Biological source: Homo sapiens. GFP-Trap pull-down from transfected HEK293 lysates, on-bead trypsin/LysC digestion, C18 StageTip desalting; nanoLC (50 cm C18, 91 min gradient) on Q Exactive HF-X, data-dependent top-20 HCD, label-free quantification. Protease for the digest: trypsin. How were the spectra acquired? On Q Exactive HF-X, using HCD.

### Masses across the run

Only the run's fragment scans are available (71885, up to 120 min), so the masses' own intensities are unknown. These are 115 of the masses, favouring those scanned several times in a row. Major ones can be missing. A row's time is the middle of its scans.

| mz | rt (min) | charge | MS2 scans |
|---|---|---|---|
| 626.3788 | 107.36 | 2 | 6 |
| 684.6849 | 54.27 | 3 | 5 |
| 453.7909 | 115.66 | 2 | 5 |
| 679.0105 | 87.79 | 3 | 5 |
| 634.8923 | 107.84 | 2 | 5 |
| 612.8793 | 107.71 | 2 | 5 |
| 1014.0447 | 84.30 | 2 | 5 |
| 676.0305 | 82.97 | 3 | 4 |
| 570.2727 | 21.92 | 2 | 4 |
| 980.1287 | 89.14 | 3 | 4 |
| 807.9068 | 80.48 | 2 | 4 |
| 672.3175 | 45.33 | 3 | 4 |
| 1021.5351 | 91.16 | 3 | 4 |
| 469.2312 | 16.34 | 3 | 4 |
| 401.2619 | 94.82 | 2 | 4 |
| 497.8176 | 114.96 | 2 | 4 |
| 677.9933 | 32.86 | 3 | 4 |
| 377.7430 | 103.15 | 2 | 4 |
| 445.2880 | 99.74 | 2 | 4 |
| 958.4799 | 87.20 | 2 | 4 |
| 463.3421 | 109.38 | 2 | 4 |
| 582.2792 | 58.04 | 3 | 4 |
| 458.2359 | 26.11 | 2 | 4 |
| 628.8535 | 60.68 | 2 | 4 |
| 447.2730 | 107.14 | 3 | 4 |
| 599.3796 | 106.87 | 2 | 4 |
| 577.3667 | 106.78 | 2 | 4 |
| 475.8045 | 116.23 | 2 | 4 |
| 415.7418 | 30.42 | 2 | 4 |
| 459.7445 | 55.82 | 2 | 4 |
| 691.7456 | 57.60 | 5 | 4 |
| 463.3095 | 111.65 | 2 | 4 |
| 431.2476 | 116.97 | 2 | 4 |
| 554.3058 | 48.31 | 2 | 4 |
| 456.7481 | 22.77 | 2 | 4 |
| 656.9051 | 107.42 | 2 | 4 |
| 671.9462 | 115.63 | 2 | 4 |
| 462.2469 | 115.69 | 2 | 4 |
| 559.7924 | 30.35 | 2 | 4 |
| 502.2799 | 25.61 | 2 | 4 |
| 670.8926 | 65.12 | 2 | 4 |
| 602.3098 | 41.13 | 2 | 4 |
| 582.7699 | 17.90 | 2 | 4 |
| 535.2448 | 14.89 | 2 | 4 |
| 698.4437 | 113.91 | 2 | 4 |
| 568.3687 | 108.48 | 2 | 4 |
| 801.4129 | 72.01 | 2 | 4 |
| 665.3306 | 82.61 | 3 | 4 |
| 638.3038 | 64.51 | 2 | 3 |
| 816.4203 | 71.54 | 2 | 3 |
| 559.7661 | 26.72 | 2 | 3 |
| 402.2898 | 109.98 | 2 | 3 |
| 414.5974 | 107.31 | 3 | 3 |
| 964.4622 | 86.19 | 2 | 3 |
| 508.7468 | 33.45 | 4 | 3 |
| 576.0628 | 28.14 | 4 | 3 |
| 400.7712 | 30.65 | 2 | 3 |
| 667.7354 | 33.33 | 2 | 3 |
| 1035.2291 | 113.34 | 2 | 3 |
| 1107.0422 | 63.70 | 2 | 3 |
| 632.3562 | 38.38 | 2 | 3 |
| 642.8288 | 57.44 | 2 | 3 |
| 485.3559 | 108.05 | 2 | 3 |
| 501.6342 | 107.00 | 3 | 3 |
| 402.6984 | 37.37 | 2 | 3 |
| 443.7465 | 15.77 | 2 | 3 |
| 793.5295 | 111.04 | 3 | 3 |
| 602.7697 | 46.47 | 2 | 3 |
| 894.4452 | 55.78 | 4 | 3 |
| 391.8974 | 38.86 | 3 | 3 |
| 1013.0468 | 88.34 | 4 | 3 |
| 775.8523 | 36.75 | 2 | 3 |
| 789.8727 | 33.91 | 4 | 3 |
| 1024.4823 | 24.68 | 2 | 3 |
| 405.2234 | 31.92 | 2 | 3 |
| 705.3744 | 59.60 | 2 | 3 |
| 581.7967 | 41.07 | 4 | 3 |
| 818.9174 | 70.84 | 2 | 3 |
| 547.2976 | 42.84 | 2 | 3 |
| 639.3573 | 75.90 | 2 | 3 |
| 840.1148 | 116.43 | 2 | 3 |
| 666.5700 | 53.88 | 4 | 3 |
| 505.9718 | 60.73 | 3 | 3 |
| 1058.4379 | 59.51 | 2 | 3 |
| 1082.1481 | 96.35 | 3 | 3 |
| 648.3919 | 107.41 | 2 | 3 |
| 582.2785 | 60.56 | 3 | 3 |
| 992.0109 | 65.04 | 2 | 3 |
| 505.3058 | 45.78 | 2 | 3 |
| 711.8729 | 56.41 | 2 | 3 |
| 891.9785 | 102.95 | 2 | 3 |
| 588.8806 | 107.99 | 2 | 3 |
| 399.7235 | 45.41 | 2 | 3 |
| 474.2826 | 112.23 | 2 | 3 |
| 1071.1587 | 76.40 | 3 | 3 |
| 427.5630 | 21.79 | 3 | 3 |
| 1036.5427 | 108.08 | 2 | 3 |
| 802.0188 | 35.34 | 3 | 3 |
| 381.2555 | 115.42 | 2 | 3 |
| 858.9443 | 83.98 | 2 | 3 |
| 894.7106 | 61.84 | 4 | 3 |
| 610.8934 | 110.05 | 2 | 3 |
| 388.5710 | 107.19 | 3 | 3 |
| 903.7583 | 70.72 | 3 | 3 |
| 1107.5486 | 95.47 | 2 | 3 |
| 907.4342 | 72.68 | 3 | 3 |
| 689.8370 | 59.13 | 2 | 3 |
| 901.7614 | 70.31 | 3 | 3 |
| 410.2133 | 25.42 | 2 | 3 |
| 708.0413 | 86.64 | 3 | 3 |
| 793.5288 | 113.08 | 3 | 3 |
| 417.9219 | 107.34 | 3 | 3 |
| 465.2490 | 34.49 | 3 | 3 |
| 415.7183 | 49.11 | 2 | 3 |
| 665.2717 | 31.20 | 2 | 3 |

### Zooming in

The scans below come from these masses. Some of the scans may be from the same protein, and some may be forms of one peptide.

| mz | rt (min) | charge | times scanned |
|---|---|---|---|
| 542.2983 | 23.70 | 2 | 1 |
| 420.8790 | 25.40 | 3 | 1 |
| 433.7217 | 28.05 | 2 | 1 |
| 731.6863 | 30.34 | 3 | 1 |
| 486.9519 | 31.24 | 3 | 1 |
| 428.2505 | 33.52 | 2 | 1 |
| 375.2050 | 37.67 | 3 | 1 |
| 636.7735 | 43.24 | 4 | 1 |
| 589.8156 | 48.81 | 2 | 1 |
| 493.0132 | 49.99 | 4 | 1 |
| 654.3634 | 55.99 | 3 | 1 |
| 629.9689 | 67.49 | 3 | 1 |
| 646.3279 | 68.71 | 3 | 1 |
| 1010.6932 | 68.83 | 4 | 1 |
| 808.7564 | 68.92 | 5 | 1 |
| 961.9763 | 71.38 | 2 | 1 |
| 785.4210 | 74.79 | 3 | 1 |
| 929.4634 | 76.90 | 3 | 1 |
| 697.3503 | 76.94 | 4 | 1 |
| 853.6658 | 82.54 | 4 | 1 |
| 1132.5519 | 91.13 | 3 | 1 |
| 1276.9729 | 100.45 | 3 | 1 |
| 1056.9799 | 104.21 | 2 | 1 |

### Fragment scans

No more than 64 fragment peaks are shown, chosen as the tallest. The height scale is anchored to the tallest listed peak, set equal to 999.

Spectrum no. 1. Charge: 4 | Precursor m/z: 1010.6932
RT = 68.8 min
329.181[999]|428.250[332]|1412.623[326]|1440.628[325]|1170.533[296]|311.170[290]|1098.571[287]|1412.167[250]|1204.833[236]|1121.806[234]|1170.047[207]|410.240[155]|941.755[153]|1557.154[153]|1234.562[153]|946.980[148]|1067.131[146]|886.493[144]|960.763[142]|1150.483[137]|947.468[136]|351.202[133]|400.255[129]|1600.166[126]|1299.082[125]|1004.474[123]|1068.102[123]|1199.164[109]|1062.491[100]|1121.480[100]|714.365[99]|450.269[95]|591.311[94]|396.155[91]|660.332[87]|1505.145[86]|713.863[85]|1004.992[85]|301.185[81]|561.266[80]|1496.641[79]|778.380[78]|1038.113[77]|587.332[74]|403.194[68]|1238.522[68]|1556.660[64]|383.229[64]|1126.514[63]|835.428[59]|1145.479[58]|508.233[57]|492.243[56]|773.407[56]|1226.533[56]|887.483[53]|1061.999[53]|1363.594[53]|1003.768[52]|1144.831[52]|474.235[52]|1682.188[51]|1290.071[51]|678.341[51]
Putative peptide: SAVAVYSYSCEGPEEESEDDSHLEGRDPDIWHVGFK [near certain, 99%]
Assignments:
y3 351.202
y4 450.269
y5 587.332
y6 773.407
y7 886.493
y9 1098.571
y12(2+) 713.863
y13(2+) 778.380
y16(2+) 946.980
y17(2+) 1004.474
y18(2+) 1061.999
y19(2+) 1126.514
y20(2+) 1170.047
y21(2+) 1234.562
y22(2+) 1299.082
y23(2+) 1363.594
y24(3+) 941.755
y25(2+) 1440.628
y25(3+) 960.763
y26(2+) 1505.145
y26(3+) 1003.768
y27(2+) 1556.660
y27(3+) 1038.113
y28(2+) 1600.166
y28(3+) 1067.131
y29(3+) 1121.480
y30(3+) 1150.483
y31(3+) 1204.833
b4 329.181
b5 428.250
b6 591.311
b7 678.341
y22-18(2+) 1290.071
y26-17(2+) 1496.641
b4-18 311.170
b5-18 410.240
b7-18 660.332
a4 301.185
a5 400.255
y12(2+) M+1 714.365
y29(3+) M+1 1121.806
y27(2+) M+1 1557.154

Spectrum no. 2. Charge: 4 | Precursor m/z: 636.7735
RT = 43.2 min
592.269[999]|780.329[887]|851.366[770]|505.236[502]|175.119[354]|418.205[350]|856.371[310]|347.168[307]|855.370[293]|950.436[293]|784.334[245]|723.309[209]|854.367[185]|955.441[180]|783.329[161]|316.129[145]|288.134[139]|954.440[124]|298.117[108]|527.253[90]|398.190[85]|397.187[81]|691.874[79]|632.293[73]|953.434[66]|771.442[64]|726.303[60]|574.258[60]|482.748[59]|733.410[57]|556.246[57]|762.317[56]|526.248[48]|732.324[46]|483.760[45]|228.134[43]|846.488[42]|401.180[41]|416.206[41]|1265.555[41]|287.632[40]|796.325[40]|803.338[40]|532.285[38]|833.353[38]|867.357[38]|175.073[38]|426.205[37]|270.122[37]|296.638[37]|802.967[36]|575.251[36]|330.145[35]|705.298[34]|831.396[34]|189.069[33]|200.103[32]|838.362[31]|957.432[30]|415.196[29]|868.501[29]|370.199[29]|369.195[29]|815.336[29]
Putative peptide: no confident match

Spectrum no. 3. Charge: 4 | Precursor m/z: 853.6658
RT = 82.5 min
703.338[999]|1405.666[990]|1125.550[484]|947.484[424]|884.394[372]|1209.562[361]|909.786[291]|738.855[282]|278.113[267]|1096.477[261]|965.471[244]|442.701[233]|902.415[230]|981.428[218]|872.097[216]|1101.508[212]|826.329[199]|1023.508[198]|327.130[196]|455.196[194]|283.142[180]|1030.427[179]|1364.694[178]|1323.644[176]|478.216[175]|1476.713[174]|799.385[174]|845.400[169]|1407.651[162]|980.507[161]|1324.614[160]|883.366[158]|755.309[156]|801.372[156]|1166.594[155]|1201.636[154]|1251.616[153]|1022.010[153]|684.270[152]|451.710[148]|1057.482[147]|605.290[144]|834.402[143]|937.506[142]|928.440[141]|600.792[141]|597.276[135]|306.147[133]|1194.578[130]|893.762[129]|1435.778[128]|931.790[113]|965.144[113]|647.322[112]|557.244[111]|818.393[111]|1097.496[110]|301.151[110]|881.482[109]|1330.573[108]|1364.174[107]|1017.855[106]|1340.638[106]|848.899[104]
Putative peptide: AAYNVTLLNFM(ox)DPQKMPYLKEEPYFGMGK [very likely, 85%]
Assignments:
y7 799.385
y8 928.440
y9 1057.482
y14(2+) 845.400
y17(2+) 1022.010
y22(3+) 893.762
y24(3+) 965.144
b3 306.147
y24(3+) M+1 965.471

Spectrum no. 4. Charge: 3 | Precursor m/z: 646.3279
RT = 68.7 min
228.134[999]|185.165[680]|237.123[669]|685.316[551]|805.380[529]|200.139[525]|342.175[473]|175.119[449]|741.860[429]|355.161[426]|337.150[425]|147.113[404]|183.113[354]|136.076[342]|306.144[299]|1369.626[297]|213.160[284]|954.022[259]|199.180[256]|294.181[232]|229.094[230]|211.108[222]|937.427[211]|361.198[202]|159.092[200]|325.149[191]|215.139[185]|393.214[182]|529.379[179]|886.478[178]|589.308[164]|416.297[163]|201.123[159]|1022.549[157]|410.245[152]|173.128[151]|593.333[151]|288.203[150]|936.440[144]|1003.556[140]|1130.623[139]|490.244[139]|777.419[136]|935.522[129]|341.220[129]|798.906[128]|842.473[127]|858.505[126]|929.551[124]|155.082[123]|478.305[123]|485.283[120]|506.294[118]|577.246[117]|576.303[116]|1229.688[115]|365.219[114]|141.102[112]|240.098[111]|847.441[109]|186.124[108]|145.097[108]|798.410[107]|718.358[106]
Putative peptide: LNNLICDESDVKDLAFK [near certain, 99%]
Assignments:
y1 147.113
y2 294.181
y3 365.219
y3(2+) 183.113
y4 478.305
y5 593.333
y8 935.522
y9 1022.549
y10(2+) 576.303
y12 1369.626
y12(2+) 685.316
y13(2+) 741.860
y14(2+) 798.410
b2 228.134
b3 342.175
b2-17 211.108
b3-17 325.149
a2 200.139
int NLI 341.220
y14(2+) M+1 798.906

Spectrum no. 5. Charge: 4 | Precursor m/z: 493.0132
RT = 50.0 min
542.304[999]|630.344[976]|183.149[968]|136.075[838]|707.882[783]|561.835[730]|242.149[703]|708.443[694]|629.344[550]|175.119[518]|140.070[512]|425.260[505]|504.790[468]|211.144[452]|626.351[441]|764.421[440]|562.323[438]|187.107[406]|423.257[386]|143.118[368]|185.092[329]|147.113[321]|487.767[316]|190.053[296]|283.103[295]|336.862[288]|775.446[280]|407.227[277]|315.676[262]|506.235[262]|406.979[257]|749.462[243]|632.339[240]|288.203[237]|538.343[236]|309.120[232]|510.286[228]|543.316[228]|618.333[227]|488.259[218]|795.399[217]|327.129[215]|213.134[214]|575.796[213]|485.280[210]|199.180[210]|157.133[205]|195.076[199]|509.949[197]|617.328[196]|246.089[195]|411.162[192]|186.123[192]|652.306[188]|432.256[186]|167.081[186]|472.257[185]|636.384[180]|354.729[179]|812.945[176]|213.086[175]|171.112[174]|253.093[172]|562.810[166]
Putative peptide: ETNPLYKDYHGLIHIR [near certain, 99%]
Assignments:
y1 175.119
y2 288.203
y3 425.260
y3(2+) 213.134
y4 538.343
y6 708.443
y6(2+) 354.729
y7(2+) 423.257
y8(2+) 504.790
y8(3+) 336.862
y10(2+) 626.351
y11(2+) 707.882
y11(3+) 472.257
y12(2+) 764.421
y12(3+) 509.949
y13(2+) 812.945
y13(3+) 542.304
y13(4+) 406.979
b2-18 213.086
b3-18 327.129
int PLYKD 617.328
imm(Y) 136.075
y13(4+) M+1 407.227
y12(3+) M+1 510.286

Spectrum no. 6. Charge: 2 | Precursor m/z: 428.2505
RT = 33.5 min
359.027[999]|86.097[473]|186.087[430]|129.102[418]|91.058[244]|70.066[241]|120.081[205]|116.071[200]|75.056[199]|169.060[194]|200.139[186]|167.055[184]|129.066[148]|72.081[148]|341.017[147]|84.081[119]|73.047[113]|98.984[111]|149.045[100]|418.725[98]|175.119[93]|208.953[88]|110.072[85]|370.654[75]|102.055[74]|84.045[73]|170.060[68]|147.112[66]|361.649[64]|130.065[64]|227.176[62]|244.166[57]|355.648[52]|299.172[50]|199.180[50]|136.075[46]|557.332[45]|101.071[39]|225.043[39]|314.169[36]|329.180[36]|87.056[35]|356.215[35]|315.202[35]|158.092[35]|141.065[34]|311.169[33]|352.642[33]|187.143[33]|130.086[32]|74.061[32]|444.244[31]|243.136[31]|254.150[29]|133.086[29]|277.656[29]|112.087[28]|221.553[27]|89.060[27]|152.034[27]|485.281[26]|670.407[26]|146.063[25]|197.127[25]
Putative peptide: GQLLEAKP [near certain, 99%]
Assignments:
y1 116.071
y2 244.166
y3 315.202
y4 444.244
y5 557.332
y6 670.407
b2 186.087
b3 299.172
b2-17 169.060
a2 158.092
int EAK-18 311.169
int LEA 314.169
int EAK 329.180
int LLE 356.215
imm(P) 70.066
imm(E-18) 84.045
imm(K-17) 84.081
imm(L/I) 86.097
imm(Q) 101.071
imm(E) 102.055

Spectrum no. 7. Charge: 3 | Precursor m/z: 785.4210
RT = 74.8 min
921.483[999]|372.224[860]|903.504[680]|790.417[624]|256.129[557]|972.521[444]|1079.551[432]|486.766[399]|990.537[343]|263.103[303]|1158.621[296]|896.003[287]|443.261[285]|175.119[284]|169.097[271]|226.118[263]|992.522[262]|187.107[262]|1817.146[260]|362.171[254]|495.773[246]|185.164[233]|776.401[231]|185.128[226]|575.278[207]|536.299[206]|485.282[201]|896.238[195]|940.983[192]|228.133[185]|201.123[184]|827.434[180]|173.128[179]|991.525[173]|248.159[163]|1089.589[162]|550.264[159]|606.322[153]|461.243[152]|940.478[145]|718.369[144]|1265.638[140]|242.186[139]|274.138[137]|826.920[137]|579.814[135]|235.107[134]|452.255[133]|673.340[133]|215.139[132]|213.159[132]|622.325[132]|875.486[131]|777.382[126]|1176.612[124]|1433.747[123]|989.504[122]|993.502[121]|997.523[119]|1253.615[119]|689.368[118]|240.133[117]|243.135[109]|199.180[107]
Putative peptide: (ac)-AAPRPSPAISVSVSAPAFYAPQK [near certain, 99%]
Assignments:
y3 372.224
y4 443.261
y5 606.322
y8 921.483
y8(2+) 461.243
y9 992.522
y10 1079.551
y12 1265.638
b6 622.325
b8 790.417
b9 903.504
b9(2+) 452.255
b10 990.537
b10(2+) 495.773
b11 1089.589
b15 1433.747
b10-18 972.521
b10-18(2+) 486.766
b11-18(2+) 536.299
b12-18 1158.621
b12-18(2+) 579.814
int AP 169.097
int IS-28 173.128
int AI 185.128
int SV 187.107
int IS 201.123
int PQ 226.118
int YA 235.107
int APA 240.133
int SPA 256.129
int SVS 274.138
int PAFYA 550.264

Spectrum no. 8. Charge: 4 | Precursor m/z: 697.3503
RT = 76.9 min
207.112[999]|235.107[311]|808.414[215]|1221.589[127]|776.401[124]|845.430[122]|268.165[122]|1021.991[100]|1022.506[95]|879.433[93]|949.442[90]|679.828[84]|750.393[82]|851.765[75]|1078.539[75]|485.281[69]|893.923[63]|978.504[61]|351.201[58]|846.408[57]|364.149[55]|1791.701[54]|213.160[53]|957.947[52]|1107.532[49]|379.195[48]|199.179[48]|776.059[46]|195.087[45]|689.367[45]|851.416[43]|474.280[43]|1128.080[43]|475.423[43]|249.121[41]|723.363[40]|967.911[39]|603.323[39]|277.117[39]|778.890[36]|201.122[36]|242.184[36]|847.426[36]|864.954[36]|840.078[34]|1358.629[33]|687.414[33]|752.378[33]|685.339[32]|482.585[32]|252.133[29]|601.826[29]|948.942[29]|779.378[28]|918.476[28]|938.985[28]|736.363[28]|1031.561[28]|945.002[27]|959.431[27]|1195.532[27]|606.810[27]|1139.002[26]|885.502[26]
Putative peptide: SFEPAVLKQGEEIHNEVEFEWLR [near certain, 99%]
Assignments:
y3 474.280
y4 603.323
y5 750.393
y6 879.433
y7 978.504
y8 1107.532
y9 1221.589
y10 1358.629
y10(2+) 679.828
y11(2+) 736.363
y14(2+) 893.923
y15(2+) 957.947
y16(2+) 1021.991
y17(2+) 1078.539
y18(2+) 1128.080
y18(3+) 752.378
y19(3+) 776.059
y20(3+) 808.414
y21(3+) 851.416
b2 235.107
b3 364.149
y15-18(2+) 948.942
y15-17(2+) 949.442
a2 207.112
int VL 213.160
int LK 242.184
int FE-28 249.121
int PAV 268.165
int FE 277.117

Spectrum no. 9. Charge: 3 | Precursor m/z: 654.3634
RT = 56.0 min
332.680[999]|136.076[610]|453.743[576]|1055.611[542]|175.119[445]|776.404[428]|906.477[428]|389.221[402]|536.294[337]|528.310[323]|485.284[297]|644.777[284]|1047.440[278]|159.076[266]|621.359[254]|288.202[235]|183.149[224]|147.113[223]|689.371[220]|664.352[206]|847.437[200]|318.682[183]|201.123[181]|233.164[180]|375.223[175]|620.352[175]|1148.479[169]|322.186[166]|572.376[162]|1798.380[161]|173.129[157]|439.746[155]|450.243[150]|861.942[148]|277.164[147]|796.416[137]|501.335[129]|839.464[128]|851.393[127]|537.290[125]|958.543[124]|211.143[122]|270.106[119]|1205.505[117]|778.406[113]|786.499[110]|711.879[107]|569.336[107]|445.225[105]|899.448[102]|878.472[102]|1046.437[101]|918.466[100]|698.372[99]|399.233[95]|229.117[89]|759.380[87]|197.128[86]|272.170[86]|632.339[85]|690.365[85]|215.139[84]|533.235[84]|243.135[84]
Putative peptide: RLEHQLEPGDTLAGLALK [near certain, 99%]
Assignments:
y1 147.113
y5 501.335
y6 572.376
y11 1055.611
y11(2+) 528.310
b3 399.233
b4 536.294
b5 664.352
b5(2+) 332.680
b6(2+) 389.221
b7 906.477
b7(2+) 453.743
b7-17(2+) 445.225
int PGD 270.106

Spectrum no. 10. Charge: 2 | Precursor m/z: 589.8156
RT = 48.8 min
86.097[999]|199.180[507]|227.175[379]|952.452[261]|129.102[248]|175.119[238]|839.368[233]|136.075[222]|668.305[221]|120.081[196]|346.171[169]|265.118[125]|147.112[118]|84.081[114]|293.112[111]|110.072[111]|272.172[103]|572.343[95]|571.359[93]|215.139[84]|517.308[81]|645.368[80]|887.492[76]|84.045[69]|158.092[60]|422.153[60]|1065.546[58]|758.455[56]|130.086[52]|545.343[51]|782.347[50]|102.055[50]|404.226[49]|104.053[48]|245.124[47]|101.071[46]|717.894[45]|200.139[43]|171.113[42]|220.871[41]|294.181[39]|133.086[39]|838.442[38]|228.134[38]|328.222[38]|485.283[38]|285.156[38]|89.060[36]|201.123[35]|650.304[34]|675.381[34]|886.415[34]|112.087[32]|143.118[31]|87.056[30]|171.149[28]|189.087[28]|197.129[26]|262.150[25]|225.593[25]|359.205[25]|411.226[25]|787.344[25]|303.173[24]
Putative peptide: ILIGNPGCTYK [near certain, 99%]
Assignments:
y1 147.112
y3 411.226
y6 668.305
y7 782.347
y8 839.368
y9 952.452
y10 1065.546
b2 227.175
y1-18 129.102
y1-17 130.086
a2 199.180
int IG-28 143.118
int IG 171.113
int TY 265.118
int IGN 285.156
imm(K-17) 84.081
imm(L/I) 86.097
imm(N) 87.056
imm(Y) 136.075
Probable second peptide in the scan: YEELQITAGR (2+, m/z 590.30): y1 175.119, b2 293.112, y4 404.226, b3 422.153, y5 517.308, y6 645.368, y7 758.455, y8 887.492

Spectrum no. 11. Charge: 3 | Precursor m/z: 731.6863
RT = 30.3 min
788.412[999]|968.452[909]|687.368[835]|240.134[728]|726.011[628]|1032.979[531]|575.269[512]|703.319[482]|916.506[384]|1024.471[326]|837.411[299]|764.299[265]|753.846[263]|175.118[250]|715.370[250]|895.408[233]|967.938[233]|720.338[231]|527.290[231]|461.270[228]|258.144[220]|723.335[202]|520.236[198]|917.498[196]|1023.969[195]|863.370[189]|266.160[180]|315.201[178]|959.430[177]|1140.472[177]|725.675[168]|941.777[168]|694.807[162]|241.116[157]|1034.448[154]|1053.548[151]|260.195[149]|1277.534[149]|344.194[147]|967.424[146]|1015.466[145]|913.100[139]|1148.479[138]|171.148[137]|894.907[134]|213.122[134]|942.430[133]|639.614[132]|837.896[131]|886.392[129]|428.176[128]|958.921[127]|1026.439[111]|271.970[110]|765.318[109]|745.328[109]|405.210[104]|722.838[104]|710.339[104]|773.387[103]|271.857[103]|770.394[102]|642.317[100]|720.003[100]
Putative peptide: KEFDEDVYNHKTPESNIK [near certain, 99%]
Assignments:
y2 260.195
y4 461.270
y6 687.368
y7 788.412
y8 916.506
y9 1053.548
y9(2+) 527.290
y12(2+) 715.370
y14(2+) 837.411
y15(2+) 894.907
y16(2+) 968.452
y17(2+) 1032.979
b2 258.144
b3 405.210
b4 520.236
b6 764.299
b7 863.370
b8 1026.439
b9 1140.472
b10 1277.534
b11(2+) 703.319
b12(2+) 753.846
b16(2+) 967.424
b17(2+) 1023.969
y7-18 770.394
y15-17(2+) 886.392
y16-18(2+) 959.430
y17-17(2+) 1024.471
b2-18 240.134
b2-17 241.116
b11-17(2+) 694.807
b12-17(2+) 745.328
b16-17(2+) 958.921
b17-17(2+) 1015.466
precursor-18(3+) 725.675
precursor-17(3+) 726.011
int HK 266.160
int PESN 428.176
y15(2+) M+1 895.408

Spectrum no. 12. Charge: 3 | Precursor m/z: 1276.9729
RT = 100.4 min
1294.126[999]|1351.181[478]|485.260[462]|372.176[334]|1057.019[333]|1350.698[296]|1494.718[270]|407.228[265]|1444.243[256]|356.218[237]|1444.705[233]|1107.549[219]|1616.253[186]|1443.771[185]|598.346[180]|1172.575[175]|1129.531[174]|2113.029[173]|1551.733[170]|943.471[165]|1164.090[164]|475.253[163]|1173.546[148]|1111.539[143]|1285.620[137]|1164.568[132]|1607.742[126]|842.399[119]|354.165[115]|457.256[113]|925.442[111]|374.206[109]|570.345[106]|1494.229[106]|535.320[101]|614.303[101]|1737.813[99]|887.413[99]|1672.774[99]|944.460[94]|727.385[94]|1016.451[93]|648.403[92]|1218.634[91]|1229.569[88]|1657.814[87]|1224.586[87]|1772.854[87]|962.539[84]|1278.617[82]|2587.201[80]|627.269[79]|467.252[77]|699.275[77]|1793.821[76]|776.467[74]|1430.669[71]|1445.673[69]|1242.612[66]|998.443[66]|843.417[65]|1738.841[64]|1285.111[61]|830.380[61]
Putative peptide: LLEELEDTWLPYLTPKDDEFYQQWQLKYPK [near certain, 99%]
Assignments:
y3 407.228
y4 535.320
y5 648.403
y6 776.467
y7 962.539
y12 1657.814
y13 1772.854
y14(2+) 944.460
y16 2113.029
y16(2+) 1057.019
y17(2+) 1107.549
y18(2+) 1164.090
y20(2+) 1294.126
y21(2+) 1350.698
y23(2+) 1494.229
b3 356.218
b4 485.260
b5 598.346
b6 727.385
b7 842.399
b8 943.471
b9 1129.531
b10 1242.612
b20(2+) 1224.586
y20-17(2+) 1285.620
y25-17(2+) 1607.742
b4-18 467.252
b8-18 925.442
b9-18 1111.539
a5 570.345
int LEE-18 354.165
int LEE 372.176
int LPY 374.206
int PYLT 475.253

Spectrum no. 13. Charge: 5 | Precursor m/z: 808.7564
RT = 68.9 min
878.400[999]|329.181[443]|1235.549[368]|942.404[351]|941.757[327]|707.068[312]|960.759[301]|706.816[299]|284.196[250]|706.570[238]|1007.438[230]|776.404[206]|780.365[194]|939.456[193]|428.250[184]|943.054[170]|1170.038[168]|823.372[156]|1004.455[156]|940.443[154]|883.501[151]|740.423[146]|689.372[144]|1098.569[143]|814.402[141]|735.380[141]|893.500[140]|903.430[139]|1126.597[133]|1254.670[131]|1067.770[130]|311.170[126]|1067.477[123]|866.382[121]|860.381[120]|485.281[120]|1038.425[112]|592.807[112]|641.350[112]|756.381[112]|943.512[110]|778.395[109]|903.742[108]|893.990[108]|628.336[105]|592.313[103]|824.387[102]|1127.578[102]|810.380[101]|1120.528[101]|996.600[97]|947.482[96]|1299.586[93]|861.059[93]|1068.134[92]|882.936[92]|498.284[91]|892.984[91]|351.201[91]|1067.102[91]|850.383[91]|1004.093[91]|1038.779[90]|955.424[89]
Same neutral mass as scan 1, at another charge and at about the same time. Recurring here: that scan's b4, b5, y3, y9, y13(2+), y20(2+), y24(3+) and y25(3+).
Putative peptide: SAVAVYSYSCEGPEEESEDDSHLEGRDPDIWHVGFK [very likely, 90%]
Assignments:
y3 351.201
y9 1098.569
y13(2+) 778.395
y20(2+) 1170.038
y20(3+) 780.365
y21(3+) 823.372
y22(3+) 866.382
y24(3+) 941.757
y25(3+) 960.759
y28(3+) 1067.102
b4 329.181
b5 428.250
b26(3+) 943.054
y6-17 756.381
b4-18 311.170
Probable second peptide in the scan: AVLVDLEPGTM(ox)DSVR (2+, m/z 809.41): b3 284.196, y8 878.400, y9 1007.438, y10 1120.528, y11 1235.549

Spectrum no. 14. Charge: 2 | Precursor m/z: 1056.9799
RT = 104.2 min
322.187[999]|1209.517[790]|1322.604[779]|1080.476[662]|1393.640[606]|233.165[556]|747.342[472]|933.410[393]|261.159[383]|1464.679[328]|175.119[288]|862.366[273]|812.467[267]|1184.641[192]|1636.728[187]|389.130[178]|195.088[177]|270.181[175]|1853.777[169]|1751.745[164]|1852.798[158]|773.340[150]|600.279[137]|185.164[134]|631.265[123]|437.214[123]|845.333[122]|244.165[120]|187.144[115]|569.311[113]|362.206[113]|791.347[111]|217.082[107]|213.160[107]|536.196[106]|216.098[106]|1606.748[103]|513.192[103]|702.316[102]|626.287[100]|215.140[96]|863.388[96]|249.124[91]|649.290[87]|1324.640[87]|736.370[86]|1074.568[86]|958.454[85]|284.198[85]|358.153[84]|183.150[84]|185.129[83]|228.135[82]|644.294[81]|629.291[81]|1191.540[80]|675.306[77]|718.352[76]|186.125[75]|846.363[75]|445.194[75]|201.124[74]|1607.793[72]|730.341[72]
Putative peptide: LFTDGDAALEFADFYDFR [near certain, 99%]
Assignments:
y1 175.119
y2 322.187
y3 437.214
y4 600.279
y5 747.342
y6 862.366
y7 933.410
y8 1080.476
y9 1209.517
y10 1322.604
y11 1393.640
y12 1464.679
y14 1636.728
y15 1751.745
y16 1852.798
b2 261.159
b3 362.206
b8 791.347
b6-18 631.265
b8-18 773.340
a2 233.165
int AL 185.129
int TD 217.082
int FT 249.124
int TDGD 389.130

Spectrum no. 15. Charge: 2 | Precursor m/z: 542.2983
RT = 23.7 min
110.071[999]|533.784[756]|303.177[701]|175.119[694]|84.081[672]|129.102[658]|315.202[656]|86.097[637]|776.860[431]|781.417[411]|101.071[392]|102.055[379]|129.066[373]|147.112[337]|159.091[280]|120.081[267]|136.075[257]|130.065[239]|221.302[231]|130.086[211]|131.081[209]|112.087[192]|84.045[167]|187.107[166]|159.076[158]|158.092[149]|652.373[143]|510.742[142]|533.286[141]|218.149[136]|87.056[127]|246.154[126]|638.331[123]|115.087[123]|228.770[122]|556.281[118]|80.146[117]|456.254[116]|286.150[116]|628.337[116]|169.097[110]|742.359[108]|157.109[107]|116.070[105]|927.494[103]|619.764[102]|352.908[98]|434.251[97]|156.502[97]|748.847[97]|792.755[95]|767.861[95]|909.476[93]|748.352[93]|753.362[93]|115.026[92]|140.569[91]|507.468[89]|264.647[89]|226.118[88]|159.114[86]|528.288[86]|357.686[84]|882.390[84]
Putative peptide: REGLPVEQR [near certain, 99%]
Assignments:
y1 175.119
y2 303.177
y5 628.337
y8 927.494
b2 286.150
b4 456.254
b6 652.373
b7 781.417
b8 909.476
y1-18 157.109
y1-17 158.092
precursor-18(2+) 533.286
precursor-17(2+) 533.784
imm(E-18) 84.045
imm(L/I) 86.097
imm(Q) 101.071
imm(E) 102.055
imm(R-17) 112.087

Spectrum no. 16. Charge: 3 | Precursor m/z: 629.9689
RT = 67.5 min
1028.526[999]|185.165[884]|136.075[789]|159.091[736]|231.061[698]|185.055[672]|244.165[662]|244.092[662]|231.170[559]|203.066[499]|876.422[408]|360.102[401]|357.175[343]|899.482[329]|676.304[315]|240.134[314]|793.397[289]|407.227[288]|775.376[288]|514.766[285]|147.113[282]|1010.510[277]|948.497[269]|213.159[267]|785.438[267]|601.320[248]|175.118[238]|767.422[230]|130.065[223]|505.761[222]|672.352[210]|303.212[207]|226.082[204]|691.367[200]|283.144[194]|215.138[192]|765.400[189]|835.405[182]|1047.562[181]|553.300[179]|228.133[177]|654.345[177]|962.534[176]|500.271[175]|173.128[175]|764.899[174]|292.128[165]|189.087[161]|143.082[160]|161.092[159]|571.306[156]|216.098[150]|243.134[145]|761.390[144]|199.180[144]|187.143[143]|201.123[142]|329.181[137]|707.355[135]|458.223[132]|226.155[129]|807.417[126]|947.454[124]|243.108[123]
Putative peptide: DDEFYQQWQLKYPK [near certain, 99%]
Assignments:
y1 147.113
y2 244.165
y3 407.227
y10(2+) 691.367
y11(2+) 764.899
b2 231.061
b3 360.102
y2-18 226.155
y9-17(2+) 601.320
a2 203.066
imm(Y) 136.075
imm(W) 159.091
y11(2+) M+1 765.400

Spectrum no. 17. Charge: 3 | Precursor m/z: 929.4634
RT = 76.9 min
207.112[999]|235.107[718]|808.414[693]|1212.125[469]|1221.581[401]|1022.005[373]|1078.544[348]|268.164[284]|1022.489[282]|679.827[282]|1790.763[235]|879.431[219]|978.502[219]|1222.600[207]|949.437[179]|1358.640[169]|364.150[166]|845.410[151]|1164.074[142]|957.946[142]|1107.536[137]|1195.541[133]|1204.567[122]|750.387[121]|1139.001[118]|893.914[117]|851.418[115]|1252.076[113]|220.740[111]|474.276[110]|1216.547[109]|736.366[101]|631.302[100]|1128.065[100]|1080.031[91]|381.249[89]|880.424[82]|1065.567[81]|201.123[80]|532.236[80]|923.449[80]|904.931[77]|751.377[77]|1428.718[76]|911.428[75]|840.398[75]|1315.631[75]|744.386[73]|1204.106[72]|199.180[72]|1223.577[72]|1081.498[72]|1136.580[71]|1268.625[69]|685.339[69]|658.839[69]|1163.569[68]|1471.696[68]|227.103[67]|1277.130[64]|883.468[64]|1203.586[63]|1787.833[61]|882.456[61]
Same neutral mass as scan 8, at another charge and at about the same time. Recurring here: that scan's y10(2+), y11(2+), y14(2+), y15(2+), y16(2+), y17(2+), y18(2+) and y20(3+).
Putative peptide: SFEPAVLKQGEEIHNEVEFEWLR [near certain, 99%]
Assignments:
y3 474.276
y5 750.387
y6 879.431
y7 978.502
y8 1107.536
y9 1221.581
y10 1358.640
y10(2+) 679.827
y11 1471.696
y11(2+) 736.366
y14(2+) 893.914
y15(2+) 957.946
y16(2+) 1022.005
y17(2+) 1078.544
y18(2+) 1128.065
y19(2+) 1163.569
y20(2+) 1212.125
y20(3+) 808.414
b2 235.107
b3 364.150
b5 532.236
b6 631.302
b7 744.386
b12 1315.631
b13 1428.718
b16(2+) 904.931
y9-18 1203.586
y9-17 1204.567
y15-17(2+) 949.437
a2 207.112
precursor-18(3+) 923.449
int EP 227.103
int PAV 268.164
int PAVL 381.249
y19(2+) M+1 1164.074

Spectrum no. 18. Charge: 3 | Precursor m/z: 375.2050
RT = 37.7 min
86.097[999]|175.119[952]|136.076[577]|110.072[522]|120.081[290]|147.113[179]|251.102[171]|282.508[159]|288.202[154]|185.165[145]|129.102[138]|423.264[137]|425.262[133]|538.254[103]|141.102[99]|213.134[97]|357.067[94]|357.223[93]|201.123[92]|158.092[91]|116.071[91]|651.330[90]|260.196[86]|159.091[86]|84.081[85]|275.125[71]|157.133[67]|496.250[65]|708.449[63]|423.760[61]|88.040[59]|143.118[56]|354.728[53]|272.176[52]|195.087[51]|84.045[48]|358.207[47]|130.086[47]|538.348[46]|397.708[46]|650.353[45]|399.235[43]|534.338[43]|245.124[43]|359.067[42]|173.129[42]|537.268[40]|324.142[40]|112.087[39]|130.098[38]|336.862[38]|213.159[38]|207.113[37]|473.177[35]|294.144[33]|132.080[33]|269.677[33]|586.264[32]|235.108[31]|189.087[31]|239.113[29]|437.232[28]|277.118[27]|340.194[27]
Against scan 5, the neutral mass is about 845.43 Da lighter. Shared peaks include that scan's y1, y2, y3, y3(2+), y4, y6, y6(2+) and y8(3+).
Putative peptide: DYHGLIHIR [near certain, 99%]
Assignments:
y1 175.119
y2 288.202
y3 425.262
y3(2+) 213.134
y4 538.348
y4(2+) 269.677
y6 708.449
y6(2+) 354.728
y7(3+) 282.508
y8(3+) 336.862
b4 473.177
b5 586.264
y1-17 158.092
a1 88.040
a2 251.102
int HG 195.087
imm(L/I) 86.097
imm(H) 110.072
imm(R-17) 112.087
imm(Y) 136.076

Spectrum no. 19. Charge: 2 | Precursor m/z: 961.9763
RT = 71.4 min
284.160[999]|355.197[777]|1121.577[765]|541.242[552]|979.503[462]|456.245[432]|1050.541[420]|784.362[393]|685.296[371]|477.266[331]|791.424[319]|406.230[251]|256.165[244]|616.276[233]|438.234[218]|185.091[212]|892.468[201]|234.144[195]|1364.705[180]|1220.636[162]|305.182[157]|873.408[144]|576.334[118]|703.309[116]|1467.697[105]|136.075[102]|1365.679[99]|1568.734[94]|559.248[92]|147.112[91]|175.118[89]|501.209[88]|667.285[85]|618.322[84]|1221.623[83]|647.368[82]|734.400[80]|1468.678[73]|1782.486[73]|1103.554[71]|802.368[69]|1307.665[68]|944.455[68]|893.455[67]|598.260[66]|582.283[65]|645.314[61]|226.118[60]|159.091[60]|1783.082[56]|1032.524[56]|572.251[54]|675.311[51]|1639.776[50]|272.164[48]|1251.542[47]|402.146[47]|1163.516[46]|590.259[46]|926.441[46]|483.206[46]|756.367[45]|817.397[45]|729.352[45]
Putative peptide: (ac)-AAVATCGSVAASTGSAVATASK [near certain, 99%]
Assignments:
y1 147.112
y2 234.144
y3 305.182
y4 406.230
y5 477.266
y6 576.334
y7 647.368
y8 734.400
y9 791.424
y10 892.468
y11 979.503
y12 1050.541
y13 1121.577
y14 1220.636
y15 1307.665
y16 1364.705
y17 1467.697
y18 1568.734
y19 1639.776
b2 185.091
b3 284.160
b4 355.197
b5 456.245
b6 559.248
b7 616.276
b8 703.309
b9 802.368
b10 873.408
b11 944.455
y12-18 1032.524
y13-18 1103.554
b5-18 438.234
b6-18 541.242
b7-18 598.260
b8-18 685.296
b9-18 784.362
b11-18 926.441
a3 256.165
a8 675.311

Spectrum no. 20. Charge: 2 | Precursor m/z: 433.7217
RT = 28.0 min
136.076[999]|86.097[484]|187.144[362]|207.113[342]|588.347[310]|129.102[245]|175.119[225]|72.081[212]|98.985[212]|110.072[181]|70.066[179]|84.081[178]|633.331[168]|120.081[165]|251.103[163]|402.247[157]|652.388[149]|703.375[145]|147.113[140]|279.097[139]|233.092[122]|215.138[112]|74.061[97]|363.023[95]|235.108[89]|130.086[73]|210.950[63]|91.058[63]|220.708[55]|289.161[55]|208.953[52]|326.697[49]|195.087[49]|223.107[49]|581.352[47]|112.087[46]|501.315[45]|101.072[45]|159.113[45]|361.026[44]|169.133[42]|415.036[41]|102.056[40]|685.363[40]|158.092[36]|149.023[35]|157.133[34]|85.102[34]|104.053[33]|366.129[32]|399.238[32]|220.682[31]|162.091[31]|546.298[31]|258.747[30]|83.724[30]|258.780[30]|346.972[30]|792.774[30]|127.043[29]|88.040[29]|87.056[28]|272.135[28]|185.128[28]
Putative peptide: YDSVINR [near certain, 99%]
Assignments:
y1 175.119
y2 289.161
y3 402.247
y4 501.315
y5 588.347
y6 703.375
b2 279.097
b3 366.129
y1-17 158.092
y2-17 272.135
y6-18 685.363
a2 251.103
imm(V) 72.081
imm(L/I) 86.097
imm(N) 87.056
imm(D) 88.040
imm(R-17) 112.087
imm(Y) 136.076

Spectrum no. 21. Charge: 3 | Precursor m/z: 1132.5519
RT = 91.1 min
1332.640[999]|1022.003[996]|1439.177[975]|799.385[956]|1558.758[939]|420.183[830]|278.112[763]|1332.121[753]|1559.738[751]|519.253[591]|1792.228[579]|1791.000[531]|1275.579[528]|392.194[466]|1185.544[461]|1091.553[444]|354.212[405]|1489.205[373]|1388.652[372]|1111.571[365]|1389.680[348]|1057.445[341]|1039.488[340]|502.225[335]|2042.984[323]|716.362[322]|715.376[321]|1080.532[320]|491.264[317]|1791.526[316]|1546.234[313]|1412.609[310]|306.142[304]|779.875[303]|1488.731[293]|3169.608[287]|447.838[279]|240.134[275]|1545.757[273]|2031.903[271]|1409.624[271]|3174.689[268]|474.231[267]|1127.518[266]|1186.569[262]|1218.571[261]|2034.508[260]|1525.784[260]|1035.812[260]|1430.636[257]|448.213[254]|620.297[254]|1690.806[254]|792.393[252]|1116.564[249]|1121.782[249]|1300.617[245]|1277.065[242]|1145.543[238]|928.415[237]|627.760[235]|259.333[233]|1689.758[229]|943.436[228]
Relative to scan 3, this peptide measures about 16.00 Da lighter. The peaks in common include that scan's b3, y7 and y17(2+).
Putative peptide: AAYNVTLLNFMDPQKMPYLKEEPYFGMGK [near certain, 99%]
Assignments:
y4 392.194
y7 799.385
y8 928.415
y9 1057.445
y10 1185.544
y13 1558.758
y13(2+) 779.875
y14 1689.758
y17 2042.984
y17(2+) 1022.003
y20(2+) 1218.571
y21(2+) 1275.579
y22(2+) 1332.121
y23(2+) 1388.652
y24(2+) 1439.177
y25(2+) 1488.731
y26(2+) 1545.757
b3 306.142
b4 420.183
b5 519.253
b6 620.297
b5-17 502.225
b7-18 715.376
b7-17 716.362
int YN 278.112
int PQK 354.212
int AYNV 448.213

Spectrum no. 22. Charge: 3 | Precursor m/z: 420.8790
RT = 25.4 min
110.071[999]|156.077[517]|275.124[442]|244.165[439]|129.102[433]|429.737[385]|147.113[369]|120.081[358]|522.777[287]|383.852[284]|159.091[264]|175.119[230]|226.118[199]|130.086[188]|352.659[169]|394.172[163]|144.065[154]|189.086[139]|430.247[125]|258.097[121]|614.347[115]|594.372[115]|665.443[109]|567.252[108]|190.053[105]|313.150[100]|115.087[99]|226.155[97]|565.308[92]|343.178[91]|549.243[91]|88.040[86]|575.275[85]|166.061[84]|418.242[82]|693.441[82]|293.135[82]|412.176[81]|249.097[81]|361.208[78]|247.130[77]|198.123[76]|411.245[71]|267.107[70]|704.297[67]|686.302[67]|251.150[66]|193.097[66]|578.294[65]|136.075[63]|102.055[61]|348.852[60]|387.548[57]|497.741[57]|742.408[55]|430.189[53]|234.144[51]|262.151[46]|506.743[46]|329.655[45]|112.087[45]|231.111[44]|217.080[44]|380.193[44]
Putative peptide: TDWHRYNLR [near certain, 99%]
Assignments:
y1 175.119
y4 565.308
y5(2+) 361.208
y6(2+) 429.737
y7(2+) 522.777
y7(3+) 348.852
b2 217.080
a2 189.086
imm(D) 88.040
imm(H) 110.071
imm(R-17) 112.087
imm(Y) 136.075
imm(W) 159.091

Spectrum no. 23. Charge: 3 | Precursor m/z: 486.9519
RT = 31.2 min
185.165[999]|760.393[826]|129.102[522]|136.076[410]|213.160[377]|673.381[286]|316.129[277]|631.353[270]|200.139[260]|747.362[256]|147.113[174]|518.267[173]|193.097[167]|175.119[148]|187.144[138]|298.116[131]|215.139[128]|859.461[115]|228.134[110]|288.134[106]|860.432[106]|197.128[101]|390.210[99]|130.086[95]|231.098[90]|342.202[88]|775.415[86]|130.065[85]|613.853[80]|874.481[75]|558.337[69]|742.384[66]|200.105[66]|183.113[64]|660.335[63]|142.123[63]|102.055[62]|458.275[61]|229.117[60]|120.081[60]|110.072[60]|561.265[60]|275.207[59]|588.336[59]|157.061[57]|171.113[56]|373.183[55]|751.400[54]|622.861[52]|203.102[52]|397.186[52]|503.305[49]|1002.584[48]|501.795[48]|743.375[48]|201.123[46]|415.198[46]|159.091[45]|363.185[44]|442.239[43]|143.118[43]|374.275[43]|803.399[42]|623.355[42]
Putative peptide: ITELKEEIEVKK [near certain, 99%]
Assignments:
y1 147.113
y2 275.207
y3 374.275
y7 874.481
y8 1002.584
y8(2+) 501.795
y9(2+) 558.337
y10(2+) 622.861
y11(2+) 673.381
b2 215.139
y1-18 129.102
y1-17 130.086
y10-18(2+) 613.853
b2-18 197.128
a2 187.144
imm(E) 102.055
Probable second peptide in the scan: LVELQNTR (2+, m/z 486.78): y1 175.119, b2 213.160, b3 342.202, y3 390.210, y4 518.267, y5 631.353, y6 760.393, y7 859.461

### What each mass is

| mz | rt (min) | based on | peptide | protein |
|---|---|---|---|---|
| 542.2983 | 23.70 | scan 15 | REGLPVEQR | FTO |
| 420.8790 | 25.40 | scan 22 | TDWHRYNLR | ZNF622 |
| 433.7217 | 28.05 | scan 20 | YDSVINR | PCF11 |
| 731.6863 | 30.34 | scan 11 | KEFDEDVYNHKTPESNIK | ELP4 |
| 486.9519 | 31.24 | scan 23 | ITELKEEIEVKK | PFDN4 |
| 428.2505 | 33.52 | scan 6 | GQLLEAKP | FTO |
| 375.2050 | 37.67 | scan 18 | DYHGLIHIR | ELP4 |
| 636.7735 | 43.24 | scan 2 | unlabelled | - |
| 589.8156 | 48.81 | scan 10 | ILIGNPGCTYK | FTO |
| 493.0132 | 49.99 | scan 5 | ETNPLYKDYHGLIHIR | ELP4 |
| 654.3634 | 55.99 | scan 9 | RLEHQLEPGDTLAGLALK | LYSMD1 |
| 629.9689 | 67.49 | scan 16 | DDEFYQQWQLKYPK | FTO |
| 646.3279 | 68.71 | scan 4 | LNNLICDESDVKDLAFK | ELP4 |
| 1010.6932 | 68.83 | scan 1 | SAVAVYSYSCEGPEEESEDDSHLEGRDPDIWHVGFK | FTO |
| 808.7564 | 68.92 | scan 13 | SAVAVYSYSCEGPEEESEDDSHLEGRDPDIWHVGFK | FTO |
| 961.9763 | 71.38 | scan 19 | (ac)-AAVATCGSVAASTGSAVATASK | ELP4 |
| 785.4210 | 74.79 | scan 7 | (ac)-AAPRPSPAISVSVSAPAFYAPQK | ZYX |
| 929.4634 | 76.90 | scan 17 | SFEPAVLKQGEEIHNEVEFEWLR | FTO |
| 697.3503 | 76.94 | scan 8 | SFEPAVLKQGEEIHNEVEFEWLR | FTO |
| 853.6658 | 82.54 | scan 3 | AAYNVTLLNFM(ox)DPQKMPYLKEEPYFGMGK | FTO |
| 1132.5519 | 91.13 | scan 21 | AAYNVTLLNFMDPQKMPYLKEEPYFGMGK | FTO |
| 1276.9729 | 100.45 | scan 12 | LLEELEDTWLPYLTPKDDEFYQQWQLKYPK | FTO |
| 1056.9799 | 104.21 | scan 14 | LFTDGDAALEFADFYDFR | ZNF622 |

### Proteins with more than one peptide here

- Scans 1, 3, 6, 8, 10, 12, 13, 15, 16, 17 and 21: 8 peptides of Alpha-ketoglutarate-dependent dioxygenase FTO (FTO, Q9C0B1). These scans cover residues 19-48, 97-107, 197-225, 240-275, 358-380, 423-431 and 498-505 of its 505 residues.
- Scans 4, 5, 11, 18 and 19: 5 peptides of Elongator complex protein 4 (ELP4, Q96EB1). These scans cover residues 2-23, 140-157, 336-351 and 356-372 of its 424 residues.
- Scans 14 and 22: 2 peptides of Cytoplasmic 60S subunit biogenesis factor ZNF622 (ZNF622, Q969S3). These scans cover residues 25-33 and 333-350 of its 477 residues.